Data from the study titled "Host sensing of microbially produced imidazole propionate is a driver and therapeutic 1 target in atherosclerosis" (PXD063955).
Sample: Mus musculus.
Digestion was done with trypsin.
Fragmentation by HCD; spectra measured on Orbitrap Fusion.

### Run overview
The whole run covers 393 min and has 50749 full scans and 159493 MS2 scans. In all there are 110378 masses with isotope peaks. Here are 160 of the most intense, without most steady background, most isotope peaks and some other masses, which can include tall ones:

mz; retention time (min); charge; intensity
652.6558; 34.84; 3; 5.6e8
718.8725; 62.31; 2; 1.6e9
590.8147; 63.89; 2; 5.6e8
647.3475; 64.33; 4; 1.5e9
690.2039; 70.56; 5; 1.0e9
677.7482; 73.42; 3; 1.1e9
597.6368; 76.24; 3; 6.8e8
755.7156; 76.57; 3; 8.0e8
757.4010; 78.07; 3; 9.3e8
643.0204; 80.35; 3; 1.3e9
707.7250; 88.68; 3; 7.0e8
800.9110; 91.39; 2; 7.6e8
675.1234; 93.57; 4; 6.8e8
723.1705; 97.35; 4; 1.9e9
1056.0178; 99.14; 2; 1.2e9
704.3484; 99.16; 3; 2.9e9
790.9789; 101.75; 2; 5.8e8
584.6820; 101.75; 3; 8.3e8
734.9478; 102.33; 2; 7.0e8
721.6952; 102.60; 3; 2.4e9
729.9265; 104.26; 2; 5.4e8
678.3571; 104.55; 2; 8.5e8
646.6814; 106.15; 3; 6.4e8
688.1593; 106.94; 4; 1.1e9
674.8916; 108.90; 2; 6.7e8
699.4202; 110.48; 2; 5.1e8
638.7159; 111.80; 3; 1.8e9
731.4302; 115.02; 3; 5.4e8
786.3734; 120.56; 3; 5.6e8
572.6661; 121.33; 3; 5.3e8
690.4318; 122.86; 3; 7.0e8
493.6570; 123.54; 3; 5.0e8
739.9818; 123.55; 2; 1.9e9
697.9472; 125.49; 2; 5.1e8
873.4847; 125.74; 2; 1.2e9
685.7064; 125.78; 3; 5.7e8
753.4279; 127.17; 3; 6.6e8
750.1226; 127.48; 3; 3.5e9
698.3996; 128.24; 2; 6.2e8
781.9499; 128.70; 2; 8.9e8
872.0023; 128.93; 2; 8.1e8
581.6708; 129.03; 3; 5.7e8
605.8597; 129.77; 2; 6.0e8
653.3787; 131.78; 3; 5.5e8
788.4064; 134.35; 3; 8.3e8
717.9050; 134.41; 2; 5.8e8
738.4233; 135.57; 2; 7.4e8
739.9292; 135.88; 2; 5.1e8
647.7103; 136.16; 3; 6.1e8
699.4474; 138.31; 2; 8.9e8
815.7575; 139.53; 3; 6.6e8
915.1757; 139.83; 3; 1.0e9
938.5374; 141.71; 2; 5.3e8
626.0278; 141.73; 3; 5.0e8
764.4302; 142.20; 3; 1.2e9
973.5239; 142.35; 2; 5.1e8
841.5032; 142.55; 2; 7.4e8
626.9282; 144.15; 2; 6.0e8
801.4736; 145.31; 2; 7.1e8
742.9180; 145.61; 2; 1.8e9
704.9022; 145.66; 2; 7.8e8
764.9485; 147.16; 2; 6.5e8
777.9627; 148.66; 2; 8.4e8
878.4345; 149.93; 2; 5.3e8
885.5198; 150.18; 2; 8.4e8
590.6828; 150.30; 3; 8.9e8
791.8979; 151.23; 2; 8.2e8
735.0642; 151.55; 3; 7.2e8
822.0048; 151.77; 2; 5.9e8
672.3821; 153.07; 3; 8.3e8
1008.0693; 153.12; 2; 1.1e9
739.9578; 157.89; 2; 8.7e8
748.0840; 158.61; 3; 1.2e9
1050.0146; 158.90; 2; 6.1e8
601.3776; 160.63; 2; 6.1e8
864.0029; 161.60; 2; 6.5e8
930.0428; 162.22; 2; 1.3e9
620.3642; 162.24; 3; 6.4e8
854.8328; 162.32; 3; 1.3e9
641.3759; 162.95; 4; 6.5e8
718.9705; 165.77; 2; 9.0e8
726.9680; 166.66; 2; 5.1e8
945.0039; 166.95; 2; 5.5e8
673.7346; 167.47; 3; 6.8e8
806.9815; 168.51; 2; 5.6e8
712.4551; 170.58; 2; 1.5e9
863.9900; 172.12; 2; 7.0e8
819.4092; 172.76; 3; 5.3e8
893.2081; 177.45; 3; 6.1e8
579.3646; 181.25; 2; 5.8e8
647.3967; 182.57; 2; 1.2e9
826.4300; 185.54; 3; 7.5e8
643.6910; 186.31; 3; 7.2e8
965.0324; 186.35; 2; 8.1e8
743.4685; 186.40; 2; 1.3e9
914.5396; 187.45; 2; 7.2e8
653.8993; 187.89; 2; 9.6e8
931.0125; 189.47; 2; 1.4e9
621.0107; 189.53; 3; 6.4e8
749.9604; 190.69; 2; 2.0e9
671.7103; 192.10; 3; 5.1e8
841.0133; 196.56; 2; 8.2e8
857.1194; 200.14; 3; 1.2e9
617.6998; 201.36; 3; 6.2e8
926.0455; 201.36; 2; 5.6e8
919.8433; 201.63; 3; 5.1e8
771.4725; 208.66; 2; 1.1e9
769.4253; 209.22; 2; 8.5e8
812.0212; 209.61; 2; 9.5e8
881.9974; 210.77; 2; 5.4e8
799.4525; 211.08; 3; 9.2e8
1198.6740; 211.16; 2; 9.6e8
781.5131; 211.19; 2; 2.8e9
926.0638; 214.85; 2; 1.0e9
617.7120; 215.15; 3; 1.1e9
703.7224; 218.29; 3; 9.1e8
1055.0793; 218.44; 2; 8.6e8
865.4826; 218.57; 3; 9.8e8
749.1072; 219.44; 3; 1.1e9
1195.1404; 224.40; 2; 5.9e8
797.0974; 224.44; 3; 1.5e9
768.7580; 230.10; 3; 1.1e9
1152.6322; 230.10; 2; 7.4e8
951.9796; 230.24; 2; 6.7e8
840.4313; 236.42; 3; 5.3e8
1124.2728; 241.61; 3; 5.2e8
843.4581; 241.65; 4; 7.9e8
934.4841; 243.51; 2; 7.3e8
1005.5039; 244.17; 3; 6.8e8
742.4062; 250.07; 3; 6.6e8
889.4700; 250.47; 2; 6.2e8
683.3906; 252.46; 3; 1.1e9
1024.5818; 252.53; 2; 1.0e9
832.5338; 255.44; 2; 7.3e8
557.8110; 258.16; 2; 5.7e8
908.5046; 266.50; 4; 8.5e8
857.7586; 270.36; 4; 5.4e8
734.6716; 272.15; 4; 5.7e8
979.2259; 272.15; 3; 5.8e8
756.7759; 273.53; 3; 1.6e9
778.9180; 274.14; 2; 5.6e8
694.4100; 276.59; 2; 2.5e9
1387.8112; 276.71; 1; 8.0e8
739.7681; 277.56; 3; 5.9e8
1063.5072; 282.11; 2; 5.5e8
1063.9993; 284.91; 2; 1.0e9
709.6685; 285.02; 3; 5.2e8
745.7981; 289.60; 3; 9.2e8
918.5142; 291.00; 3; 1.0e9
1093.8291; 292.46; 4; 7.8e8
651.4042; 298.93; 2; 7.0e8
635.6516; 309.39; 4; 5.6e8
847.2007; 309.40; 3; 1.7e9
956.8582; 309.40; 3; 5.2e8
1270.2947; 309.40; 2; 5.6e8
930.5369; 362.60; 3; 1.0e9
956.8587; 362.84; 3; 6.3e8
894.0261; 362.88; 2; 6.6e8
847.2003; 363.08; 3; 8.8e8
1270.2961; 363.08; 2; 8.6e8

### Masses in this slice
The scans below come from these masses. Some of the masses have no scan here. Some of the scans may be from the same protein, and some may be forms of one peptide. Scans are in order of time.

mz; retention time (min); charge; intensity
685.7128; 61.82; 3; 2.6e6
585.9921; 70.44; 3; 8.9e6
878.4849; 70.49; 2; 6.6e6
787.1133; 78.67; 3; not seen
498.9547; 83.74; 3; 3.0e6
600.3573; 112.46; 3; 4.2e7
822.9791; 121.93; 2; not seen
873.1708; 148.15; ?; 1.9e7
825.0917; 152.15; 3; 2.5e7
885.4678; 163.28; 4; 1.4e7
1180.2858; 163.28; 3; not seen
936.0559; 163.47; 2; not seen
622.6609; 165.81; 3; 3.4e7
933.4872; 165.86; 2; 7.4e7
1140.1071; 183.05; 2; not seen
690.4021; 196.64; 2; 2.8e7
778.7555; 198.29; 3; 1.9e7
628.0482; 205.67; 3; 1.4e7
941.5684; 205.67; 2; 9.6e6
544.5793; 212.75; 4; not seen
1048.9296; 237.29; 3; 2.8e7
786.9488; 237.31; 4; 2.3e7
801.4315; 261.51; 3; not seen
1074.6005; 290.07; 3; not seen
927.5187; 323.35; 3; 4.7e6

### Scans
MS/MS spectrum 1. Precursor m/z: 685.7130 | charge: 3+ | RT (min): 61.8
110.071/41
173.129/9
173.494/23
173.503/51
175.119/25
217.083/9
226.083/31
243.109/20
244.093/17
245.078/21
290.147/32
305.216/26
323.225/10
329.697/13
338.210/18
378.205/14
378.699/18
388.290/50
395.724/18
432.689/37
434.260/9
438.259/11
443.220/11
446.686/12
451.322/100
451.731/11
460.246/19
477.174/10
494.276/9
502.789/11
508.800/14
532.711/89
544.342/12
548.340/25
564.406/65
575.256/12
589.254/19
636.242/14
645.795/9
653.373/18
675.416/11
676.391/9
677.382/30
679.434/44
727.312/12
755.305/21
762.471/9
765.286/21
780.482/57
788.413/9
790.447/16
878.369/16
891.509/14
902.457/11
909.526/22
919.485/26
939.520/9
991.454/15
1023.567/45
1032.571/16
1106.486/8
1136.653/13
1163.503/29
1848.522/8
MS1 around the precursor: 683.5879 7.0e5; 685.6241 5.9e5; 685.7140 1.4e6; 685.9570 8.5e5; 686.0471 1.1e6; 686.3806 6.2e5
Assigned peaks:
  451.322 y1 +K[TMTpro]
  564.406 y2 +L
  679.434 y3 +D
  780.482 y4 +T
  909.526 y5 +E
  1023.567 y6 +N
  1136.653 y7 +I
  243.109 b2 +NQ
  675.416 b3 +K[TMTpro]
  338.210 b3^2
  790.447 b4 +D
  395.724 b4^2
  919.485 b5 +E
  460.246 b5^2
  1032.571 b6 +I
  762.471 y4-H2O
  891.509 y5-H2O
  226.083 b2-NH3
  329.697 b3-NH3^2
  902.457 b5-NH3
  451.731 b5-NH3^2
  217.083 internal TD
  244.093 internal NE
  245.078 internal DE
  548.340 internal K[TMTpro]D
  677.382 internal K[TMTpro]DE
  305.216 whole tag
Proposed sequence: NQK[TMTpro]DEINETDLK[TMTpro] (confidence 99%)
Source protein: Amino acid transporter heavy chain SLC3A2 (Slc3a2, P10852)

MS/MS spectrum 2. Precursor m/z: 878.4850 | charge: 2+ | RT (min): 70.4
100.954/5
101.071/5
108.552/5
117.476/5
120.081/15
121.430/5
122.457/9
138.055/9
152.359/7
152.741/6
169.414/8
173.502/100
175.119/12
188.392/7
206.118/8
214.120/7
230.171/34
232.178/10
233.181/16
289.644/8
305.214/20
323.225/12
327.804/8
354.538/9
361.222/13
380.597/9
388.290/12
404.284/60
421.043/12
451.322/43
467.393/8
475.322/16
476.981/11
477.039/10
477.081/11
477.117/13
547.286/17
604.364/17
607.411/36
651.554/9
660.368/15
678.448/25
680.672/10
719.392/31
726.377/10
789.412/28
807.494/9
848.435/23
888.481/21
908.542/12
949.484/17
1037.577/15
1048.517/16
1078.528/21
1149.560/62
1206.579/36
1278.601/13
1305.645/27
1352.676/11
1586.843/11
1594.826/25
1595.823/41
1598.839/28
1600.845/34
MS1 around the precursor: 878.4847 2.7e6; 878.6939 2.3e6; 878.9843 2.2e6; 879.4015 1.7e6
Assigned peaks:
  451.322 y1 +K[TMTpro]
  607.411 y3 +GV
  678.448 y4 +A
  807.494 y5 +E
  908.542 y6 +T
  1037.577 y7 +E
  1352.676 y10 +AED
  404.284 b1 +[TMTpro]-V
  475.322 b2 +A
  604.364 b3 +E
  719.392 b4 +D
  848.435 b5 +E
  949.484 b6 +T
  1078.528 b7 +E
  1149.560 b8 +A
  1206.579 b9 +G
  1305.645 b10 +V
  305.214 whole tag
Proposed sequence: [TMTpro]-VAEDETEAGVK[TMTpro] (confidence 99%)
Source protein: Amino acid transporter heavy chain SLC3A2 (Slc3a2, P10852)

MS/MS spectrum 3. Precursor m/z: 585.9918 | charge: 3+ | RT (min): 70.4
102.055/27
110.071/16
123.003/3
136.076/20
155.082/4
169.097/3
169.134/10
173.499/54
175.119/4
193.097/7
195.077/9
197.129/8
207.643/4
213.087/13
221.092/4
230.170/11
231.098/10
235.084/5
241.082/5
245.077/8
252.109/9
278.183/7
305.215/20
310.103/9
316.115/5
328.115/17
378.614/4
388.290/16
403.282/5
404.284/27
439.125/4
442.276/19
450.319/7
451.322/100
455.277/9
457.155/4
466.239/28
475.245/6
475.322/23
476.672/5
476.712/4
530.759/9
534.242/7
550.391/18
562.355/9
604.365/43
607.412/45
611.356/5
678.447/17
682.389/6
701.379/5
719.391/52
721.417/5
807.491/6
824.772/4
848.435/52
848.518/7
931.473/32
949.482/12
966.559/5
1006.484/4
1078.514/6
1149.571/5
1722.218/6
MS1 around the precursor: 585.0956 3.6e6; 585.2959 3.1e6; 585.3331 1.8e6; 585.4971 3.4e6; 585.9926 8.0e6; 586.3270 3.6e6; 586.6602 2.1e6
The same neutral mass as scan 2, at another charge and at about the same time. Recurring here: scan 2's b4, b5, b6, b8, y1, y3, y4 and y5.
Assigned peaks:
  451.322 y1 +K[TMTpro]
  550.391 y2 +V
  607.412 y3 +G
  678.447 y4 +A
  807.491 y5 +E
  404.284 b1 +[TMTpro]-V
  475.322 b2 +A
  604.365 b3 +E
  719.391 b4 +D
  848.435 b5 +E
  949.482 b6 +T
  1149.571 b8 +EA
  701.379 b4-H2O
  931.473 b6-H2O
  213.087 internal ET-H2O
  231.098 internal ET
  245.077 internal ED
  316.115 internal AED
  102.055 imm(E)
  305.215 whole tag
Proposed sequence: [TMTpro]-VAEDETEAGVK[TMTpro] (confidence 99%)
Source protein: Amino acid transporter heavy chain SLC3A2 (Slc3a2, P10852)

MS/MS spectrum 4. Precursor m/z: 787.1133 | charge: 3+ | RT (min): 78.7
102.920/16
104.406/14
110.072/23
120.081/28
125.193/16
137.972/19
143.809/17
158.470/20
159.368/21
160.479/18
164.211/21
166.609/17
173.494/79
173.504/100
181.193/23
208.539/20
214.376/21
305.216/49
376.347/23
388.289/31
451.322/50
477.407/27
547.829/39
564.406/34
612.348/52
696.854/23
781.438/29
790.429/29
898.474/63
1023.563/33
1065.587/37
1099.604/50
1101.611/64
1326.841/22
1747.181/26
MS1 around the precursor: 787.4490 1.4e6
Compared with scan 1, the neutral mass is about 304.20 Da heavier. Shared peaks include scan 1's y1, y2 and y6. Moved by the same mass, divided by the ion's charge: that scan's b4^2 to 547.829, b5^2 to 612.348.
Assigned peaks:
  451.322 y1 +K[TMTpro]
  564.406 y2 +L
  1023.563 y6
  547.829 b4^2
  612.348 b5^2 +E
  790.429 b8^2 +INE
  898.474 b10^2 +TD
  781.438 prec-NH3^3
  305.216 whole tag
Proposed sequence: [TMTpro]-NQK[TMTpro]DEINETDLK[TMTpro] (confidence 99%)
Source protein: Amino acid transporter heavy chain SLC3A2 (Slc3a2, P10852)

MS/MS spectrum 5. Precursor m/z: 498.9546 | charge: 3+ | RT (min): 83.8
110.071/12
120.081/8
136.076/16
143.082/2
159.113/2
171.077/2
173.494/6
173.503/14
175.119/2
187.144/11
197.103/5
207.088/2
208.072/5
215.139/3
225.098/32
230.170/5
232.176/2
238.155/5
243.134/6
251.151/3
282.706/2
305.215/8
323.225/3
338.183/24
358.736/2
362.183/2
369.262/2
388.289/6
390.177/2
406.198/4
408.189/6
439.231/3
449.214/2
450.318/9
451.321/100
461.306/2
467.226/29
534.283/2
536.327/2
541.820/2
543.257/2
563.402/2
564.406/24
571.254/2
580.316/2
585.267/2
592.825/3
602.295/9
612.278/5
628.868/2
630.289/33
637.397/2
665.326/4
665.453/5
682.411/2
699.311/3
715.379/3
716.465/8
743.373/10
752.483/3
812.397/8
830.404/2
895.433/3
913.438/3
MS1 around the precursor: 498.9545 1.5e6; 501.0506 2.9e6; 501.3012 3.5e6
Assigned peaks:
  451.321 y1 +K[TMTpro]
  564.406 y2 +L
  282.706 y2^2
  665.453 y3 +T
  752.483 y4 +S
  225.098 b2 +SH
  338.183 b3 +L
  467.226 b4 +E
  630.289 b5 +Y
  743.373 b6 +L
  830.404 b7 +S
  207.088 b2-H2O
  449.214 b4-H2O
  612.278 b5-H2O
  812.397 b7-H2O
  913.438 b8-H2O
  197.103 a2
  439.231 a4
  602.295 a5
  715.379 a6
  187.144 internal TL-CO
  215.139 internal TL
  243.134 internal LE
  251.151 internal HL
  406.198 internal LEY
  543.257 internal HLEY
  110.071 imm(H)
  136.076 imm(Y)
  305.215 whole tag
Proposed sequence: SHLEYLSTLK[TMTpro] (confidence 99%)
Source protein: Amino acid transporter heavy chain SLC3A2 (Slc3a2, P10852)

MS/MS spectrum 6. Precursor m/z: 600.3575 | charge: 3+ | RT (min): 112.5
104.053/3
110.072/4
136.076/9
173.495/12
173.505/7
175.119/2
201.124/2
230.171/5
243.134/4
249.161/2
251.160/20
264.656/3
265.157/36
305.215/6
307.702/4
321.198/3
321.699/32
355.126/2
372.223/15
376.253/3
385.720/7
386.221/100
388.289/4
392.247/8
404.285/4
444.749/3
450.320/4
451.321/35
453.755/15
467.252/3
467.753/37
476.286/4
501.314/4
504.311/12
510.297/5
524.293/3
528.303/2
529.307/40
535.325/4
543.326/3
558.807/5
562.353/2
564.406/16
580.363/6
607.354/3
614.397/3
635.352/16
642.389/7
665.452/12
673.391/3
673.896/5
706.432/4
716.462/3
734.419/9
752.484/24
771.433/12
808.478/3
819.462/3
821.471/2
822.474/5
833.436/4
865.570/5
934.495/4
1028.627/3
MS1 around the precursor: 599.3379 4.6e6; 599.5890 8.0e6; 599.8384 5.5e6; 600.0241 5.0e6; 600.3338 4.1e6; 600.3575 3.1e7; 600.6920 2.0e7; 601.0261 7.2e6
Against scan 5, this peptide measures about 304.21 Da heavier. The peaks in common include scan 5's y1, y2, y3 and y4. Shifted by that mass: that scan's b2 to 529.307, b3 to 642.389, b4 to 771.433, b5 to 934.495.
Assigned peaks:
  451.321 y1 +K[TMTpro]
  564.406 y2 +L
  665.452 y3 +T
  752.484 y4 +S
  865.570 y5 +L
  1028.627 y6 +Y
  392.247 b1 +[TMTpro]-S
  529.307 b2 +H
  265.157 b2^2
  642.389 b3 +L
  321.699 b3^2
  771.433 b4 +E
  386.221 b4^2
  934.495 b5 +Y
  467.753 b5^2
  524.293 b6^2 +L
  558.807 b7-H2O^2
  501.314 a2
  614.397 a3
  201.124 internal LS
  243.134 internal LE
  110.072 imm(H)
  136.076 imm(Y)
  305.215 whole tag
Proposed sequence: [TMTpro]-SHLEYLSTLK[TMTpro] (confidence 99%)
Source protein: Amino acid transporter heavy chain SLC3A2 (Slc3a2, P10852)

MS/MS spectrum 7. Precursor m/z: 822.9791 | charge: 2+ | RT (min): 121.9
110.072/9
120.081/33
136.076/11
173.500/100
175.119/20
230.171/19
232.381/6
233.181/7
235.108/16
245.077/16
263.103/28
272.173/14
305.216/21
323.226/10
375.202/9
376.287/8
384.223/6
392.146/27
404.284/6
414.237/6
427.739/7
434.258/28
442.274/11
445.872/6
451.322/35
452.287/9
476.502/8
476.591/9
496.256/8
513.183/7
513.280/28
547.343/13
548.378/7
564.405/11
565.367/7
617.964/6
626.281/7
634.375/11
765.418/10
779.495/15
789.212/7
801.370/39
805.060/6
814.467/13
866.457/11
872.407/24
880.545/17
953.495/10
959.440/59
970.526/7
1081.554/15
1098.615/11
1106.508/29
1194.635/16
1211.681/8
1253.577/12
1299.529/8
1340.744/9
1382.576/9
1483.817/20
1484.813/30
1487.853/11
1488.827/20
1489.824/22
Assigned peaks:
  451.322 y1 +K[TMTpro]
  564.405 y2 +L
  779.495 y4 +SQ
  880.545 y5 +T
  1098.615 y7 +SM
  434.258 b1 +[TMTpro]-E
  547.343 b2 +L
  634.375 b3 +S
  765.418 b4 +M
  866.457 b5 +T
  953.495 b6 +S
  1081.554 b7 +Q
  1194.635 b8 +L
  814.467 prec-NH3^2
  305.216 whole tag
Proposed sequence: [TMTpro]-ELSMTSQLK[TMTpro] (confidence 99%)
Source protein: CST complex subunit STN1 (Stn1, Q8K2X3)

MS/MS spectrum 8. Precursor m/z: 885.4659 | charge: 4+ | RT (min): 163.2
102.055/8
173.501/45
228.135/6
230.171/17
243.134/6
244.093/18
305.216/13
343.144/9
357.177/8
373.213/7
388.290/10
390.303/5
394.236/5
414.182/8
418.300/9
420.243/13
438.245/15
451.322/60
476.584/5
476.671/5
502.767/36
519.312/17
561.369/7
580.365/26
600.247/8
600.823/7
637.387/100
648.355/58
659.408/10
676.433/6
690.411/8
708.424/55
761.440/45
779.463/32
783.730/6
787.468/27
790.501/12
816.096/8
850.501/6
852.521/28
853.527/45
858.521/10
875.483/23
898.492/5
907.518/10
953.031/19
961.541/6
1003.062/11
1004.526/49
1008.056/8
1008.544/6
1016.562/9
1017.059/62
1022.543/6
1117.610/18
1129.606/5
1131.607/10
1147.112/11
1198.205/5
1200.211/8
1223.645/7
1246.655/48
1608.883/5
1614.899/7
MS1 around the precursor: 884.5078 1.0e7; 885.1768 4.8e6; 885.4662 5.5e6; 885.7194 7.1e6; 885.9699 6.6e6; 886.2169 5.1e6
Assigned peaks:
  451.322 y1 +K[TMTpro]
  580.365 y2 +E
  637.387 y3 +G
  708.424 y4 +A
  779.463 y5 +A
  850.501 y6 +A
  907.518 y7 +G
  1022.543 y8 +D
  1147.112 y17^2
  420.243 b1 +[TMTpro]-D
  519.312 b2 +V
  648.355 b3 +E
  761.440 b4 +L
  875.483 b5 +N
  1004.526 b6 +E
  1117.610 b7 +L
  1246.655 b8 +E
  953.031 b11^2 +PEK[TMTpro]
  1017.059 b12^2 +Q
  1223.645 b16^2
  690.411 y4-H2O
  1008.056 b12-H2O^2
  1008.544 b12-NH3^2
  228.135 internal LN
  243.134 internal EL
  244.093 internal NE
  343.144 internal PMN
  357.177 internal ELN
  414.182 internal PMNA
  561.369 internal K[TMTpro]Q
  600.247 internal PMNAAD
  659.408 internal PEK[TMTpro]
  787.468 internal PEK[TMTpro]Q
  102.055 imm(E)
  305.216 whole tag
Proposed sequence: [TMTpro]-DVELNELEPEK[TMTpro]QPMNAADGAAAGEK[TMTpro] (confidence 99%)
Source protein: Amino acid transporter heavy chain SLC3A2 (Slc3a2, P10852)

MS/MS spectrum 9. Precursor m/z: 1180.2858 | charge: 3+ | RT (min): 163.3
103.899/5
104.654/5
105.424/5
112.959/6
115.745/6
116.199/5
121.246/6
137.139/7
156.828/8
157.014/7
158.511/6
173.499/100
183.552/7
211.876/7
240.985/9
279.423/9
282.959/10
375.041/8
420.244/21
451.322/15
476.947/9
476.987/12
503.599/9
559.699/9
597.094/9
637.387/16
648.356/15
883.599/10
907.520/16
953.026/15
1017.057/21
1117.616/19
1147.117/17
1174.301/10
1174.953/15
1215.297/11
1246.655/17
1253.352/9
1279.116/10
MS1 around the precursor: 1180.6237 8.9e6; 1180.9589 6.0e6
The same neutral mass as scan 8, in a different charge state and at about the same time. The peaks in common include scan 8's b7, b8, b11^2, b12^2, y1, y3, y7 and y17^2.
Assigned peaks:
  451.322 y1 +K[TMTpro]
  637.387 y3 +GE
  907.520 y7
  1147.117 y17^2
  420.244 b1 +[TMTpro]-D
  648.356 b3 +VE
  1117.616 b7
  1246.655 b8 +E
  953.026 b11^2 +PEK[TMTpro]
  1017.057 b12^2 +Q
  1174.301 prec-H2O^3
Proposed sequence: [TMTpro]-DVELNELEPEK[TMTpro]QPMNAADGAAAGEK[TMTpro] (confidence 90%)
Source protein: Amino acid transporter heavy chain SLC3A2 (Slc3a2, P10852)

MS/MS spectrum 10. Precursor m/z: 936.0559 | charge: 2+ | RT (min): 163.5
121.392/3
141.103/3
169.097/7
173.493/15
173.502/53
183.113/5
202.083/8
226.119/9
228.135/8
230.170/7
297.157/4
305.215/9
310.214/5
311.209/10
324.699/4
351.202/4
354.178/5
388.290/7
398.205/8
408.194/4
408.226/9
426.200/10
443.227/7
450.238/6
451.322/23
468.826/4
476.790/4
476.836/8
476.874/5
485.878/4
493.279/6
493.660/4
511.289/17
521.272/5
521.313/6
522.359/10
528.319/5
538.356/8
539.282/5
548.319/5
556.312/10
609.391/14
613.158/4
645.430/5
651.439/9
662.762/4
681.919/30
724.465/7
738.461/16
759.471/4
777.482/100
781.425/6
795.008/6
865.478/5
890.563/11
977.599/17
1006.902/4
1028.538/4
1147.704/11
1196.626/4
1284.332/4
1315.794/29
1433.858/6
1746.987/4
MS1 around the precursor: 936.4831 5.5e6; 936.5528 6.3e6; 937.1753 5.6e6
Assigned peaks:
  451.322 y1 +K[TMTpro]
  522.359 y2 +A
  609.391 y3 +S
  777.482 y5 +PA
  890.563 y6 +L
  977.599 y7 +S
  1147.704 y9 +GI
  1315.794 y11 +PA
  443.227 b5
  556.312 b6 +L
  781.425 b9 +PAG
  759.471 y5-H2O
  426.200 b5-NH3
  539.282 b6-NH3
  528.319 a6
  226.119 internal PAG
  305.215 whole tag
Proposed sequence: LGASNLPAGISLPASAK[TMTpro] (confidence 90%)
Source protein: Amino acid transporter heavy chain SLC3A2 (Slc3a2, P10852)

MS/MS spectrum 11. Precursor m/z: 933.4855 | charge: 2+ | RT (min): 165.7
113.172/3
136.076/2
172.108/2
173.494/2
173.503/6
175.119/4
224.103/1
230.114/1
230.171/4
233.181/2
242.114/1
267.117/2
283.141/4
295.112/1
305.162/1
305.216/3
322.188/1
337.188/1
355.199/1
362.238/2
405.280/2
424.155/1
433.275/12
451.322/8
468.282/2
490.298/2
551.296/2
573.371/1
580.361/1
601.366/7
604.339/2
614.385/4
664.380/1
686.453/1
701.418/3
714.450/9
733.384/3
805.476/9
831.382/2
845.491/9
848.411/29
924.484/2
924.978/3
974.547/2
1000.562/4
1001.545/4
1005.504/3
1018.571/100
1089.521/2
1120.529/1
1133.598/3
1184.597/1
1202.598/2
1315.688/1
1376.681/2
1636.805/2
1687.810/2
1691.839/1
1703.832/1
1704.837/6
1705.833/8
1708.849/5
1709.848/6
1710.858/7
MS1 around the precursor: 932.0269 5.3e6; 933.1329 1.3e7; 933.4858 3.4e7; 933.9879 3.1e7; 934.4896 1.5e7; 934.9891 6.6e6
Assigned peaks:
  175.119 y1 +R
  322.188 y2 +F
  551.296 y4 +TQ
  664.380 y5 +L
  1018.571 y9
  1133.598 y10 +D
  1376.681 y12 +NE
  362.238 b1 +[TMTpro]-G
  490.298 b2 +Q
  604.339 b3 +N
  733.384 b4 +E
  848.411 b5 +D
  1089.521 b8 +PGS
  1202.598 b9 +L
  1315.688 b10 +L
  305.162 y2-NH3
  1000.562 y9-H2O
  1001.545 y9-NH3
  831.382 b5-NH3
  1184.597 b9-H2O
  924.484 prec-H2O^2
  924.978 prec-NH3^2
  224.103 internal PGS-H2O
  230.114 internal TQ
  242.114 internal PGS
  355.199 internal PGSL
  468.282 internal PGSLL
  305.216 whole tag
Proposed sequence: [TMTpro]-GQNEDPGSLLTQFR (confidence 99%)
Source protein: Amino acid transporter heavy chain SLC3A2 (Slc3a2, P10852)
Further peaks fit a co-eluting peptide: [TMTpro]-QPAIMPGQSYGLEDGSC[Carbamidomethyl]SYK[TMTpro]/3 at m/z 932.80, with y1 451.322, b3 601.366, y2 614.385, y3 701.418, b4 714.450, b5 845.491, y6 1005.504, y7 1120.529

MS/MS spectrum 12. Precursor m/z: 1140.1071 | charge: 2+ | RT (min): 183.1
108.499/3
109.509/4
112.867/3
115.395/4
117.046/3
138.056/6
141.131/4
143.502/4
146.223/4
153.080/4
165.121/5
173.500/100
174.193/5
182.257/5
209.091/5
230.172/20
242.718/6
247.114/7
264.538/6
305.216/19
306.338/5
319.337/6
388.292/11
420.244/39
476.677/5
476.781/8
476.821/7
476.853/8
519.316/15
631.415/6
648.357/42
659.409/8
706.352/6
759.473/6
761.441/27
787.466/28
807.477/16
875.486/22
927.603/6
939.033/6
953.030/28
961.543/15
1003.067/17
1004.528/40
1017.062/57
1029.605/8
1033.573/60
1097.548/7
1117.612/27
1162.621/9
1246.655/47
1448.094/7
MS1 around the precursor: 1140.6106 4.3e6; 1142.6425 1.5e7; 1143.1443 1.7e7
Compared with scan 8, the neutral mass is about 1259.63 Da lighter. Shared peaks include scan 8's b3, b4, b5, b6, b7, b8, b11^2 and b12^2.
Assigned peaks:
  247.114 y2 +PM
  807.477 y4 +K[TMTpro]Q
  1033.573 y6 +PE
  1162.621 y7 +E
  420.244 b1 +[TMTpro]-D
  519.316 b2 +V
  648.357 b3 +E
  761.441 b4 +L
  875.486 b5 +N
  1004.528 b6 +E
  1117.612 b7 +L
  1246.655 b8 +E
  953.030 b11^2 +PEK[TMTpro]
  1017.062 b12^2 +Q
  659.409 internal PEK[TMTpro]
  787.466 internal PEK[TMTpro]Q
  305.216 whole tag
Proposed sequence: [TMTpro]-DVELNELEPEK[TMTpro]QPM (confidence 99%)
Source protein: Amino acid transporter heavy chain SLC3A2 (Slc3a2, P10852)

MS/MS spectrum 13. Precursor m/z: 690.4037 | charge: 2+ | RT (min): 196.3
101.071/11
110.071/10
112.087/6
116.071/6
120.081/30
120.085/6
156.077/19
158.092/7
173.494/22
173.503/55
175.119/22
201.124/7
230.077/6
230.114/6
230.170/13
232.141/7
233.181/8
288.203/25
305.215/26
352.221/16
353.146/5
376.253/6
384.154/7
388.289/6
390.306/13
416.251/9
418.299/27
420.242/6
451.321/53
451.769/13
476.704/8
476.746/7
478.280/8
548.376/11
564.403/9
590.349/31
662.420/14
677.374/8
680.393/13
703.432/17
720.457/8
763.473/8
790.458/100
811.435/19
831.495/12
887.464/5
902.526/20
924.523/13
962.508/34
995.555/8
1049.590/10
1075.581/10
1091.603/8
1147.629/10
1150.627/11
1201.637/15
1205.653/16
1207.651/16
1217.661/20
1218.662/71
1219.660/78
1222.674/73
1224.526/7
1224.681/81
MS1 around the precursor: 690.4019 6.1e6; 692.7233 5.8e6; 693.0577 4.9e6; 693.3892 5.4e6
Assigned peaks:
  175.119 y1 +R
  232.141 y2 +G
  478.280 y4 +FV
  677.374 y6 +QA
  790.458 y7 +L
  962.508 y9 +GD
  418.299 b1 +[TMTpro]-I
  590.349 b3 +GD
  703.432 b4 +L
  831.495 b5 +Q
  902.526 b6 +A
  1049.590 b7 +F
  158.092 y1-NH3
  390.306 a1
  101.071 imm(Q)
  112.087 imm(R-NH3)
  120.081 imm(F)
  305.215 whole tag
Proposed sequence: [TMTpro]-IGDLQAFVGR (confidence 99%)
Source protein: Amino acid transporter heavy chain SLC3A2 (Slc3a2, P10852)

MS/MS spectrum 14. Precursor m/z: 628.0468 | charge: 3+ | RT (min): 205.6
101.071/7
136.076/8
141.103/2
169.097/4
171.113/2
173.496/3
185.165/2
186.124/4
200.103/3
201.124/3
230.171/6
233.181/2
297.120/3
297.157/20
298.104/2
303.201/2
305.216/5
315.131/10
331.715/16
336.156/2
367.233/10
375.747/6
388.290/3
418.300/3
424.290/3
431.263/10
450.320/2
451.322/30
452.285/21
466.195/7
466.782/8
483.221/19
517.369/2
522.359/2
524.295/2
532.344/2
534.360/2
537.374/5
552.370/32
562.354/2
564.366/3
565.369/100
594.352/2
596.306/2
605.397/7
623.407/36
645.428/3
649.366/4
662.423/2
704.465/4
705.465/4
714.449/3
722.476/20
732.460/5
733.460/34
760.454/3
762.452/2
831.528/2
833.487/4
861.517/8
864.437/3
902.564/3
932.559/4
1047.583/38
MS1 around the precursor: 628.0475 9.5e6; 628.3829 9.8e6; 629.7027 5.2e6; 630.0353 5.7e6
Assigned peaks:
  451.322 y1 +K[TMTpro]
  552.370 y2 +T
  623.407 y3 +A
  722.476 y4 +V
  452.285 b1 +[TMTpro]-F
  565.369 b2 +L
  662.423 b3 +P
  733.460 b4 +A
  861.517 b5 +Q
  932.559 b6 +A
  1047.583 b7 +D
  534.360 y2-H2O
  605.397 y3-H2O
  303.201 y3-H2O^2
  704.465 y4-H2O
  424.290 a1
  537.374 a2
  705.465 a4
  141.103 internal PA-CO
  169.097 internal PA
  171.113 internal VA
  200.103 internal AQ
  297.157 internal PAQ
  315.131 internal QAD
  483.221 internal PAQAD
  596.306 internal PAQADI
  101.071 imm(Q)
  305.216 whole tag
Proposed sequence: [TMTpro]-FLPAQADIVATK[TMTpro] (confidence 99%)
Source protein: Amino acid transporter heavy chain SLC3A2 (Slc3a2, P10852)

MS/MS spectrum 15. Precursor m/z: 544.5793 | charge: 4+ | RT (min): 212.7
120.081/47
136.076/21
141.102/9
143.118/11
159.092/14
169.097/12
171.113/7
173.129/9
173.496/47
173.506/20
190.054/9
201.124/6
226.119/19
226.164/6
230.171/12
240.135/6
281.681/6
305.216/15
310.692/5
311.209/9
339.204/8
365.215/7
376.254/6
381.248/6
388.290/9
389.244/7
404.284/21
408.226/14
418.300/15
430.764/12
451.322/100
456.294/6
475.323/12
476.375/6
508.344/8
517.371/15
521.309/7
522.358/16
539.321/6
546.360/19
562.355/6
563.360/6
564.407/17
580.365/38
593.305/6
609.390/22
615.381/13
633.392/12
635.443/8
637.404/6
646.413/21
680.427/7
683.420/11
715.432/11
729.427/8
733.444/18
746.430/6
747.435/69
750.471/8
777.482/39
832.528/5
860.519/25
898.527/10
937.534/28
Against scan 10, this peptide measures about 304.19 Da heavier. The peaks in common include that scan's y1, y2, y3 and y5. Moved by the same mass: that scan's b5 to 747.435, b6 to 860.519.
Assigned peaks:
  451.322 y1 +K[TMTpro]
  226.164 y1^2
  522.358 y2 +A
  609.390 y3 +S
  680.427 y4 +A
  777.482 y5 +P
  389.244 y5^2
  418.300 b1 +[TMTpro]-L
  475.323 b2 +G
  546.360 b3 +A
  633.392 b4 +S
  747.435 b5 +N
  860.519 b6 +L
  615.381 b4-H2O
  729.427 b5-H2O
  832.528 a6
  226.119 internal PAG
  339.204 internal LPAG
  539.321 internal PAGISL
  305.216 whole tag
Proposed sequence: [TMTpro]-LGASNLPAGISLPASAK[TMTpro] (confidence 99%)
Source protein: Amino acid transporter heavy chain SLC3A2 (Slc3a2, P10852)

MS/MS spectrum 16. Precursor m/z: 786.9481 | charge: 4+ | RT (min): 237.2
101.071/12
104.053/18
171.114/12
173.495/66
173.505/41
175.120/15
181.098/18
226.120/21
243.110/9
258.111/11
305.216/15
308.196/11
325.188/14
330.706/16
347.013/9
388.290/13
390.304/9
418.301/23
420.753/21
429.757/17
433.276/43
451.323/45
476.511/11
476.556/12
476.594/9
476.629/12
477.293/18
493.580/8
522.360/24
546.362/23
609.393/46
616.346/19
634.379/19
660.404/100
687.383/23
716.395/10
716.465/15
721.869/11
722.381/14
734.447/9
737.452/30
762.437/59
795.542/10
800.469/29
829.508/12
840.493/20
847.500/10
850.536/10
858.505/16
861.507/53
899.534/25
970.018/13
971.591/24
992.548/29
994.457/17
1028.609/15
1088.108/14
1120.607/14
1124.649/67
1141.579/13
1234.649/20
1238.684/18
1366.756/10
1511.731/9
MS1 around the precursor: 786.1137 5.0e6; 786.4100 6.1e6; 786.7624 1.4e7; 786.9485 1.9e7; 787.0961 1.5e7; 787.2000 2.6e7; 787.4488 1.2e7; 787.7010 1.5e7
Assigned peaks:
  451.323 y1 +K[TMTpro]
  522.360 y2 +A
  609.393 y3 +S
  737.452 y4 +Q
  850.536 y5 +L
  829.508 y9^2
  433.276 b1 +[TMTpro]-Q
  546.362 b2 +I
  660.404 b3 +N
  858.505 b5 +PT
  971.591 b6 +L
  1028.609 b7 +G
  840.493 b5-H2O
  325.188 internal INP
  101.071 imm(Q)
  305.216 whole tag
Proposed sequence: [TMTpro]-QINPTLGSQEDFK[TMTpro]DLLQSAK[TMTpro] (confidence 99%)
Source protein: Amino acid transporter heavy chain SLC3A2 (Slc3a2, P10852)

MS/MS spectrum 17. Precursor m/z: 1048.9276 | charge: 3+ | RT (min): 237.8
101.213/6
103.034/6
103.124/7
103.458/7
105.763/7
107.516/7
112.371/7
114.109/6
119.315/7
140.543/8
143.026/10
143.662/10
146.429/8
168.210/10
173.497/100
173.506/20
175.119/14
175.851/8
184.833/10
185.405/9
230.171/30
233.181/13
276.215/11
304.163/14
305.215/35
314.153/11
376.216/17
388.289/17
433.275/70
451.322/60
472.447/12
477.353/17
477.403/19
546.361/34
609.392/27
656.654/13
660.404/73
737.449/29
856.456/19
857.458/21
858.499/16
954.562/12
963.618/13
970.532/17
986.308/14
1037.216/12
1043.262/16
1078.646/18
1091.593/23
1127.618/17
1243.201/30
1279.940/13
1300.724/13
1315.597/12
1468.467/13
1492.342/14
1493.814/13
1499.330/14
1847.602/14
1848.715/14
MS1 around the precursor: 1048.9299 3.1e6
The same neutral mass as scan 16, at another charge. Shared peaks include that scan's b1, b2, b3, b5, y1, y3 and y4.
Assigned peaks:
  451.322 y1 +K[TMTpro]
  609.392 y3 +SA
  737.449 y4 +Q
  963.618 y6 +LL
  1078.646 y7 +D
  1243.201 y17^2
  433.275 b1 +[TMTpro]-Q
  546.361 b2 +I
  660.404 b3 +N
  858.499 b5 +PT
  1091.593 b14^2
  954.562 b6-NH3
  1043.262 prec-NH3^3
  305.215 whole tag
Proposed sequence: [TMTpro]-QINPTLGSQEDFK[TMTpro]DLLQSAK[TMTpro] (confidence 90%)
Source protein: Amino acid transporter heavy chain SLC3A2 (Slc3a2, P10852)

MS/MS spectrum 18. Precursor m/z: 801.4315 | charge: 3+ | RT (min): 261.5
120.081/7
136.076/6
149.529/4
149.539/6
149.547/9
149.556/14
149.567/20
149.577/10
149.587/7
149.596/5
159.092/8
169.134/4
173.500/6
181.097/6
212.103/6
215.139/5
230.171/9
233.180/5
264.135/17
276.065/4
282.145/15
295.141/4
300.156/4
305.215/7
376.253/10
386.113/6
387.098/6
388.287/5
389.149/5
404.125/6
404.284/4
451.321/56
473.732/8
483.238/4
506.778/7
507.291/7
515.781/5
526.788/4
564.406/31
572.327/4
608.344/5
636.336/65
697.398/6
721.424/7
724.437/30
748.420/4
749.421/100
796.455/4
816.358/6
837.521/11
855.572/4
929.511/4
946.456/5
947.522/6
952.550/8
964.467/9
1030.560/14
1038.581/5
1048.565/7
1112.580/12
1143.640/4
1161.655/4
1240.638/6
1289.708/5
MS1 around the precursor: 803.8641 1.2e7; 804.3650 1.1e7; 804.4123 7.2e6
Assigned peaks:
  451.321 y1 +K[TMTpro]
  564.406 y2 +L
  724.437 y3 +C[Carbamidomethyl]
  837.521 y4 +L
  952.550 y5 +D
  1112.580 y6 +C[Carbamidomethyl]
  1240.638 y7 +Q
  376.253 b1 +[TMTpro]-A
  507.291 b2 +M
  636.336 b3 +E
  749.421 b4 +I
  947.522 b6 +PT
  1048.565 b7 +T
  1161.655 b8 +I
  1289.708 b9 +Q
  929.511 b6-H2O
  1030.560 b7-H2O
  1143.640 b8-H2O
  608.344 a3
  721.424 a4
  215.139 internal TI
  276.065 internal C[Carbamidomethyl]D
  282.145 internal PTT-H2O
  300.156 internal PTT
  389.149 internal C[Carbamidomethyl]DL
  404.125 internal QC[Carbamidomethyl]D
  305.215 whole tag
Proposed sequence: [TMTpro]-AMEIPTTIQC[Carbamidomethyl]DLC[Carbamidomethyl]LK[TMTpro] with an M+1 precursor (confidence 90%)
Source protein: ATPase MORC2A (Morc2a, Q69ZX6)

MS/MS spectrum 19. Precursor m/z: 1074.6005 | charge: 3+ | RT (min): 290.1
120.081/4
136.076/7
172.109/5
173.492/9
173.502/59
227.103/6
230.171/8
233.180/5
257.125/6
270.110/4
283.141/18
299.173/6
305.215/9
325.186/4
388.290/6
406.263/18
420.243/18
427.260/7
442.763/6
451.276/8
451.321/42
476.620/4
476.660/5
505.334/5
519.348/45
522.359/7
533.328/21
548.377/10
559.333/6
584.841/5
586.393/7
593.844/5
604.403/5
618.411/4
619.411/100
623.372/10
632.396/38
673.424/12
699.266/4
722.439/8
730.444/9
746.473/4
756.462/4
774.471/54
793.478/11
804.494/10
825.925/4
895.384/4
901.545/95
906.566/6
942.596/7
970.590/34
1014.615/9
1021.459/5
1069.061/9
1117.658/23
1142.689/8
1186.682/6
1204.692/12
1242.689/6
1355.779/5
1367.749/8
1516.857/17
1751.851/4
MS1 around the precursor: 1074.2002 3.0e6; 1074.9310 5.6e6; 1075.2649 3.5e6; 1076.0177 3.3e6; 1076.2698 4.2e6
Assigned peaks:
  451.321 y1 +K[TMTpro]
  522.359 y2 +A
  619.411 y3 +P
  804.494 y5 +GQ
  901.545 y6 +P
  451.276 y6^2
  1142.689 y9 +GAL
  406.263 b1 +[TMTpro]-T
  519.348 b2 +L
  673.424 b4 +PG
  774.471 b5 +T
  970.590 b7 +PV
  1117.658 b8 +F
  1204.692 b9 +S
  1367.749 b10 +Y
  505.334 y2-NH3
  730.444 y4-NH3
  442.763 y6-NH3^2
  756.462 b5-H2O
  1186.682 b9-H2O
  746.473 a5
  942.596 a7
  257.125 internal QGA
  283.141 internal PGQ
  299.173 internal GLQ
  120.081 imm(F)
  136.076 imm(Y)
  305.215 whole tag
Proposed sequence: [TMTpro]-TLPGTPVFSYGDELGLQGALPGQPAK[TMTpro] (confidence 99%)
Source protein: Amino acid transporter heavy chain SLC3A2 (Slc3a2, P10852)

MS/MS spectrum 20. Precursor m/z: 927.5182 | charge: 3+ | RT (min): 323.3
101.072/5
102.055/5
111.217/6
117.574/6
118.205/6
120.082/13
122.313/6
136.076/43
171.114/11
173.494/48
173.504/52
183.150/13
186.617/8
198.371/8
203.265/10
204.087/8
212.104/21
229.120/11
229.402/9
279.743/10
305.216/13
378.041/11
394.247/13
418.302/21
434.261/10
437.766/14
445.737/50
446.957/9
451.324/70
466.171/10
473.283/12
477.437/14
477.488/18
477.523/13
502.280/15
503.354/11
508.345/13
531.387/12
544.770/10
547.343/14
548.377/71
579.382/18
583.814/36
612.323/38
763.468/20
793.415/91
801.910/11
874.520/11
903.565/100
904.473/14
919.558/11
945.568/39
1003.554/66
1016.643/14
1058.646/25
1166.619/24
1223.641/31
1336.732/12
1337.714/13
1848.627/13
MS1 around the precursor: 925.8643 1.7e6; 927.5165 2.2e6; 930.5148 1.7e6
Assigned peaks:
  451.324 y1 +K[TMTpro]
  579.382 y2 +Q
  903.565 y5 +PNI
  1016.643 y6 +I
  434.261 b1 +[TMTpro]-E
  547.343 b2 +I
  793.415 b4 +MD
  1003.554 b6 +PL
  1166.619 b7 +Y
  1223.641 b8 +G
  1336.732 b9 +I
  101.072 imm(Q)
  102.055 imm(E)
  136.076 imm(Y)
  305.216 whole tag
Proposed sequence: [TMTpro]-EIMDPLYGIAEVEIPNIQK[TMTpro] (confidence 99%)
Source protein: Rho GTPase-activating protein 17 (Arhgap17, Q3UIA2)

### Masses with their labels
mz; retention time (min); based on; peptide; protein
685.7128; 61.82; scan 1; NQK[TMTpro]DEINETDLK[TMTpro]; Slc3a2
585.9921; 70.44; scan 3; [TMTpro]-VAEDETEAGVK[TMTpro]; Slc3a2
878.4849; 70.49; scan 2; [TMTpro]-VAEDETEAGVK[TMTpro]; Slc3a2
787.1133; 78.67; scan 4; [TMTpro]-NQK[TMTpro]DEINETDLK[TMTpro]; Slc3a2
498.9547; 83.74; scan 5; SHLEYLSTLK[TMTpro]; Slc3a2
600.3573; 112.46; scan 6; [TMTpro]-SHLEYLSTLK[TMTpro]; Slc3a2
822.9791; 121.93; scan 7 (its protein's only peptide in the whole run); [TMTpro]-ELSMTSQLK[TMTpro]; Stn1 (rests on one peptide)
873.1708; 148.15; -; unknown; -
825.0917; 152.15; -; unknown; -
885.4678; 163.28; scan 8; [TMTpro]-DVELNELEPEK[TMTpro]QPMNAADGAAAGEK[TMTpro]; Slc3a2
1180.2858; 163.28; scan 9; [TMTpro]-DVELNELEPEK[TMTpro]QPMNAADGAAAGEK[TMTpro]; Slc3a2
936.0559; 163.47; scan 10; LGASNLPAGISLPASAK[TMTpro]; Slc3a2
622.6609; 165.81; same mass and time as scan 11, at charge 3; [TMTpro]-GQNEDPGSLLTQFR; Slc3a2
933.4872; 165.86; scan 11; [TMTpro]-GQNEDPGSLLTQFR; Slc3a2
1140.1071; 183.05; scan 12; [TMTpro]-DVELNELEPEK[TMTpro]QPM; Slc3a2
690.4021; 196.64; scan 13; [TMTpro]-IGDLQAFVGR; Slc3a2
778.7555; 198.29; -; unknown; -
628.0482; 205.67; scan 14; [TMTpro]-FLPAQADIVATK[TMTpro]; Slc3a2
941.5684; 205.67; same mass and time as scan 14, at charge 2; [TMTpro]-FLPAQADIVATK[TMTpro]; Slc3a2
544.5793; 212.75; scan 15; [TMTpro]-LGASNLPAGISLPASAK[TMTpro]; Slc3a2
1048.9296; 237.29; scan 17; [TMTpro]-QINPTLGSQEDFK[TMTpro]DLLQSAK[TMTpro]; Slc3a2
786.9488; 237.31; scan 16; [TMTpro]-QINPTLGSQEDFK[TMTpro]DLLQSAK[TMTpro]; Slc3a2
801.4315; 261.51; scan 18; [TMTpro]-AMEIPTTIQC[Carbamidomethyl]DLC[Carbamidomethyl]LK[TMTpro] with an M+1 precursor; Morc2a
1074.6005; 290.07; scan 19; [TMTpro]-TLPGTPVFSYGDELGLQGALPGQPAK[TMTpro]; Slc3a2
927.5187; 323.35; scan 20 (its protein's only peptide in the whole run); [TMTpro]-EIMDPLYGIAEVEIPNIQK[TMTpro]; Arhgap17 (rests on one peptide)

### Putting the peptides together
- Scans 1, 2, 3, 4, 5, 6, 8, 9, 10, 11, 12, 13, 14, 15, 16, 17 and 19: 11 peptides of Amino acid transporter heavy chain SLC3A2 (Slc3a2, P10852). These scans cover residues 11-35, 43-53, 120-129, 139-148, 160-191, 212-223, 353-378, 404-417 and 471-487 of its 526 residues.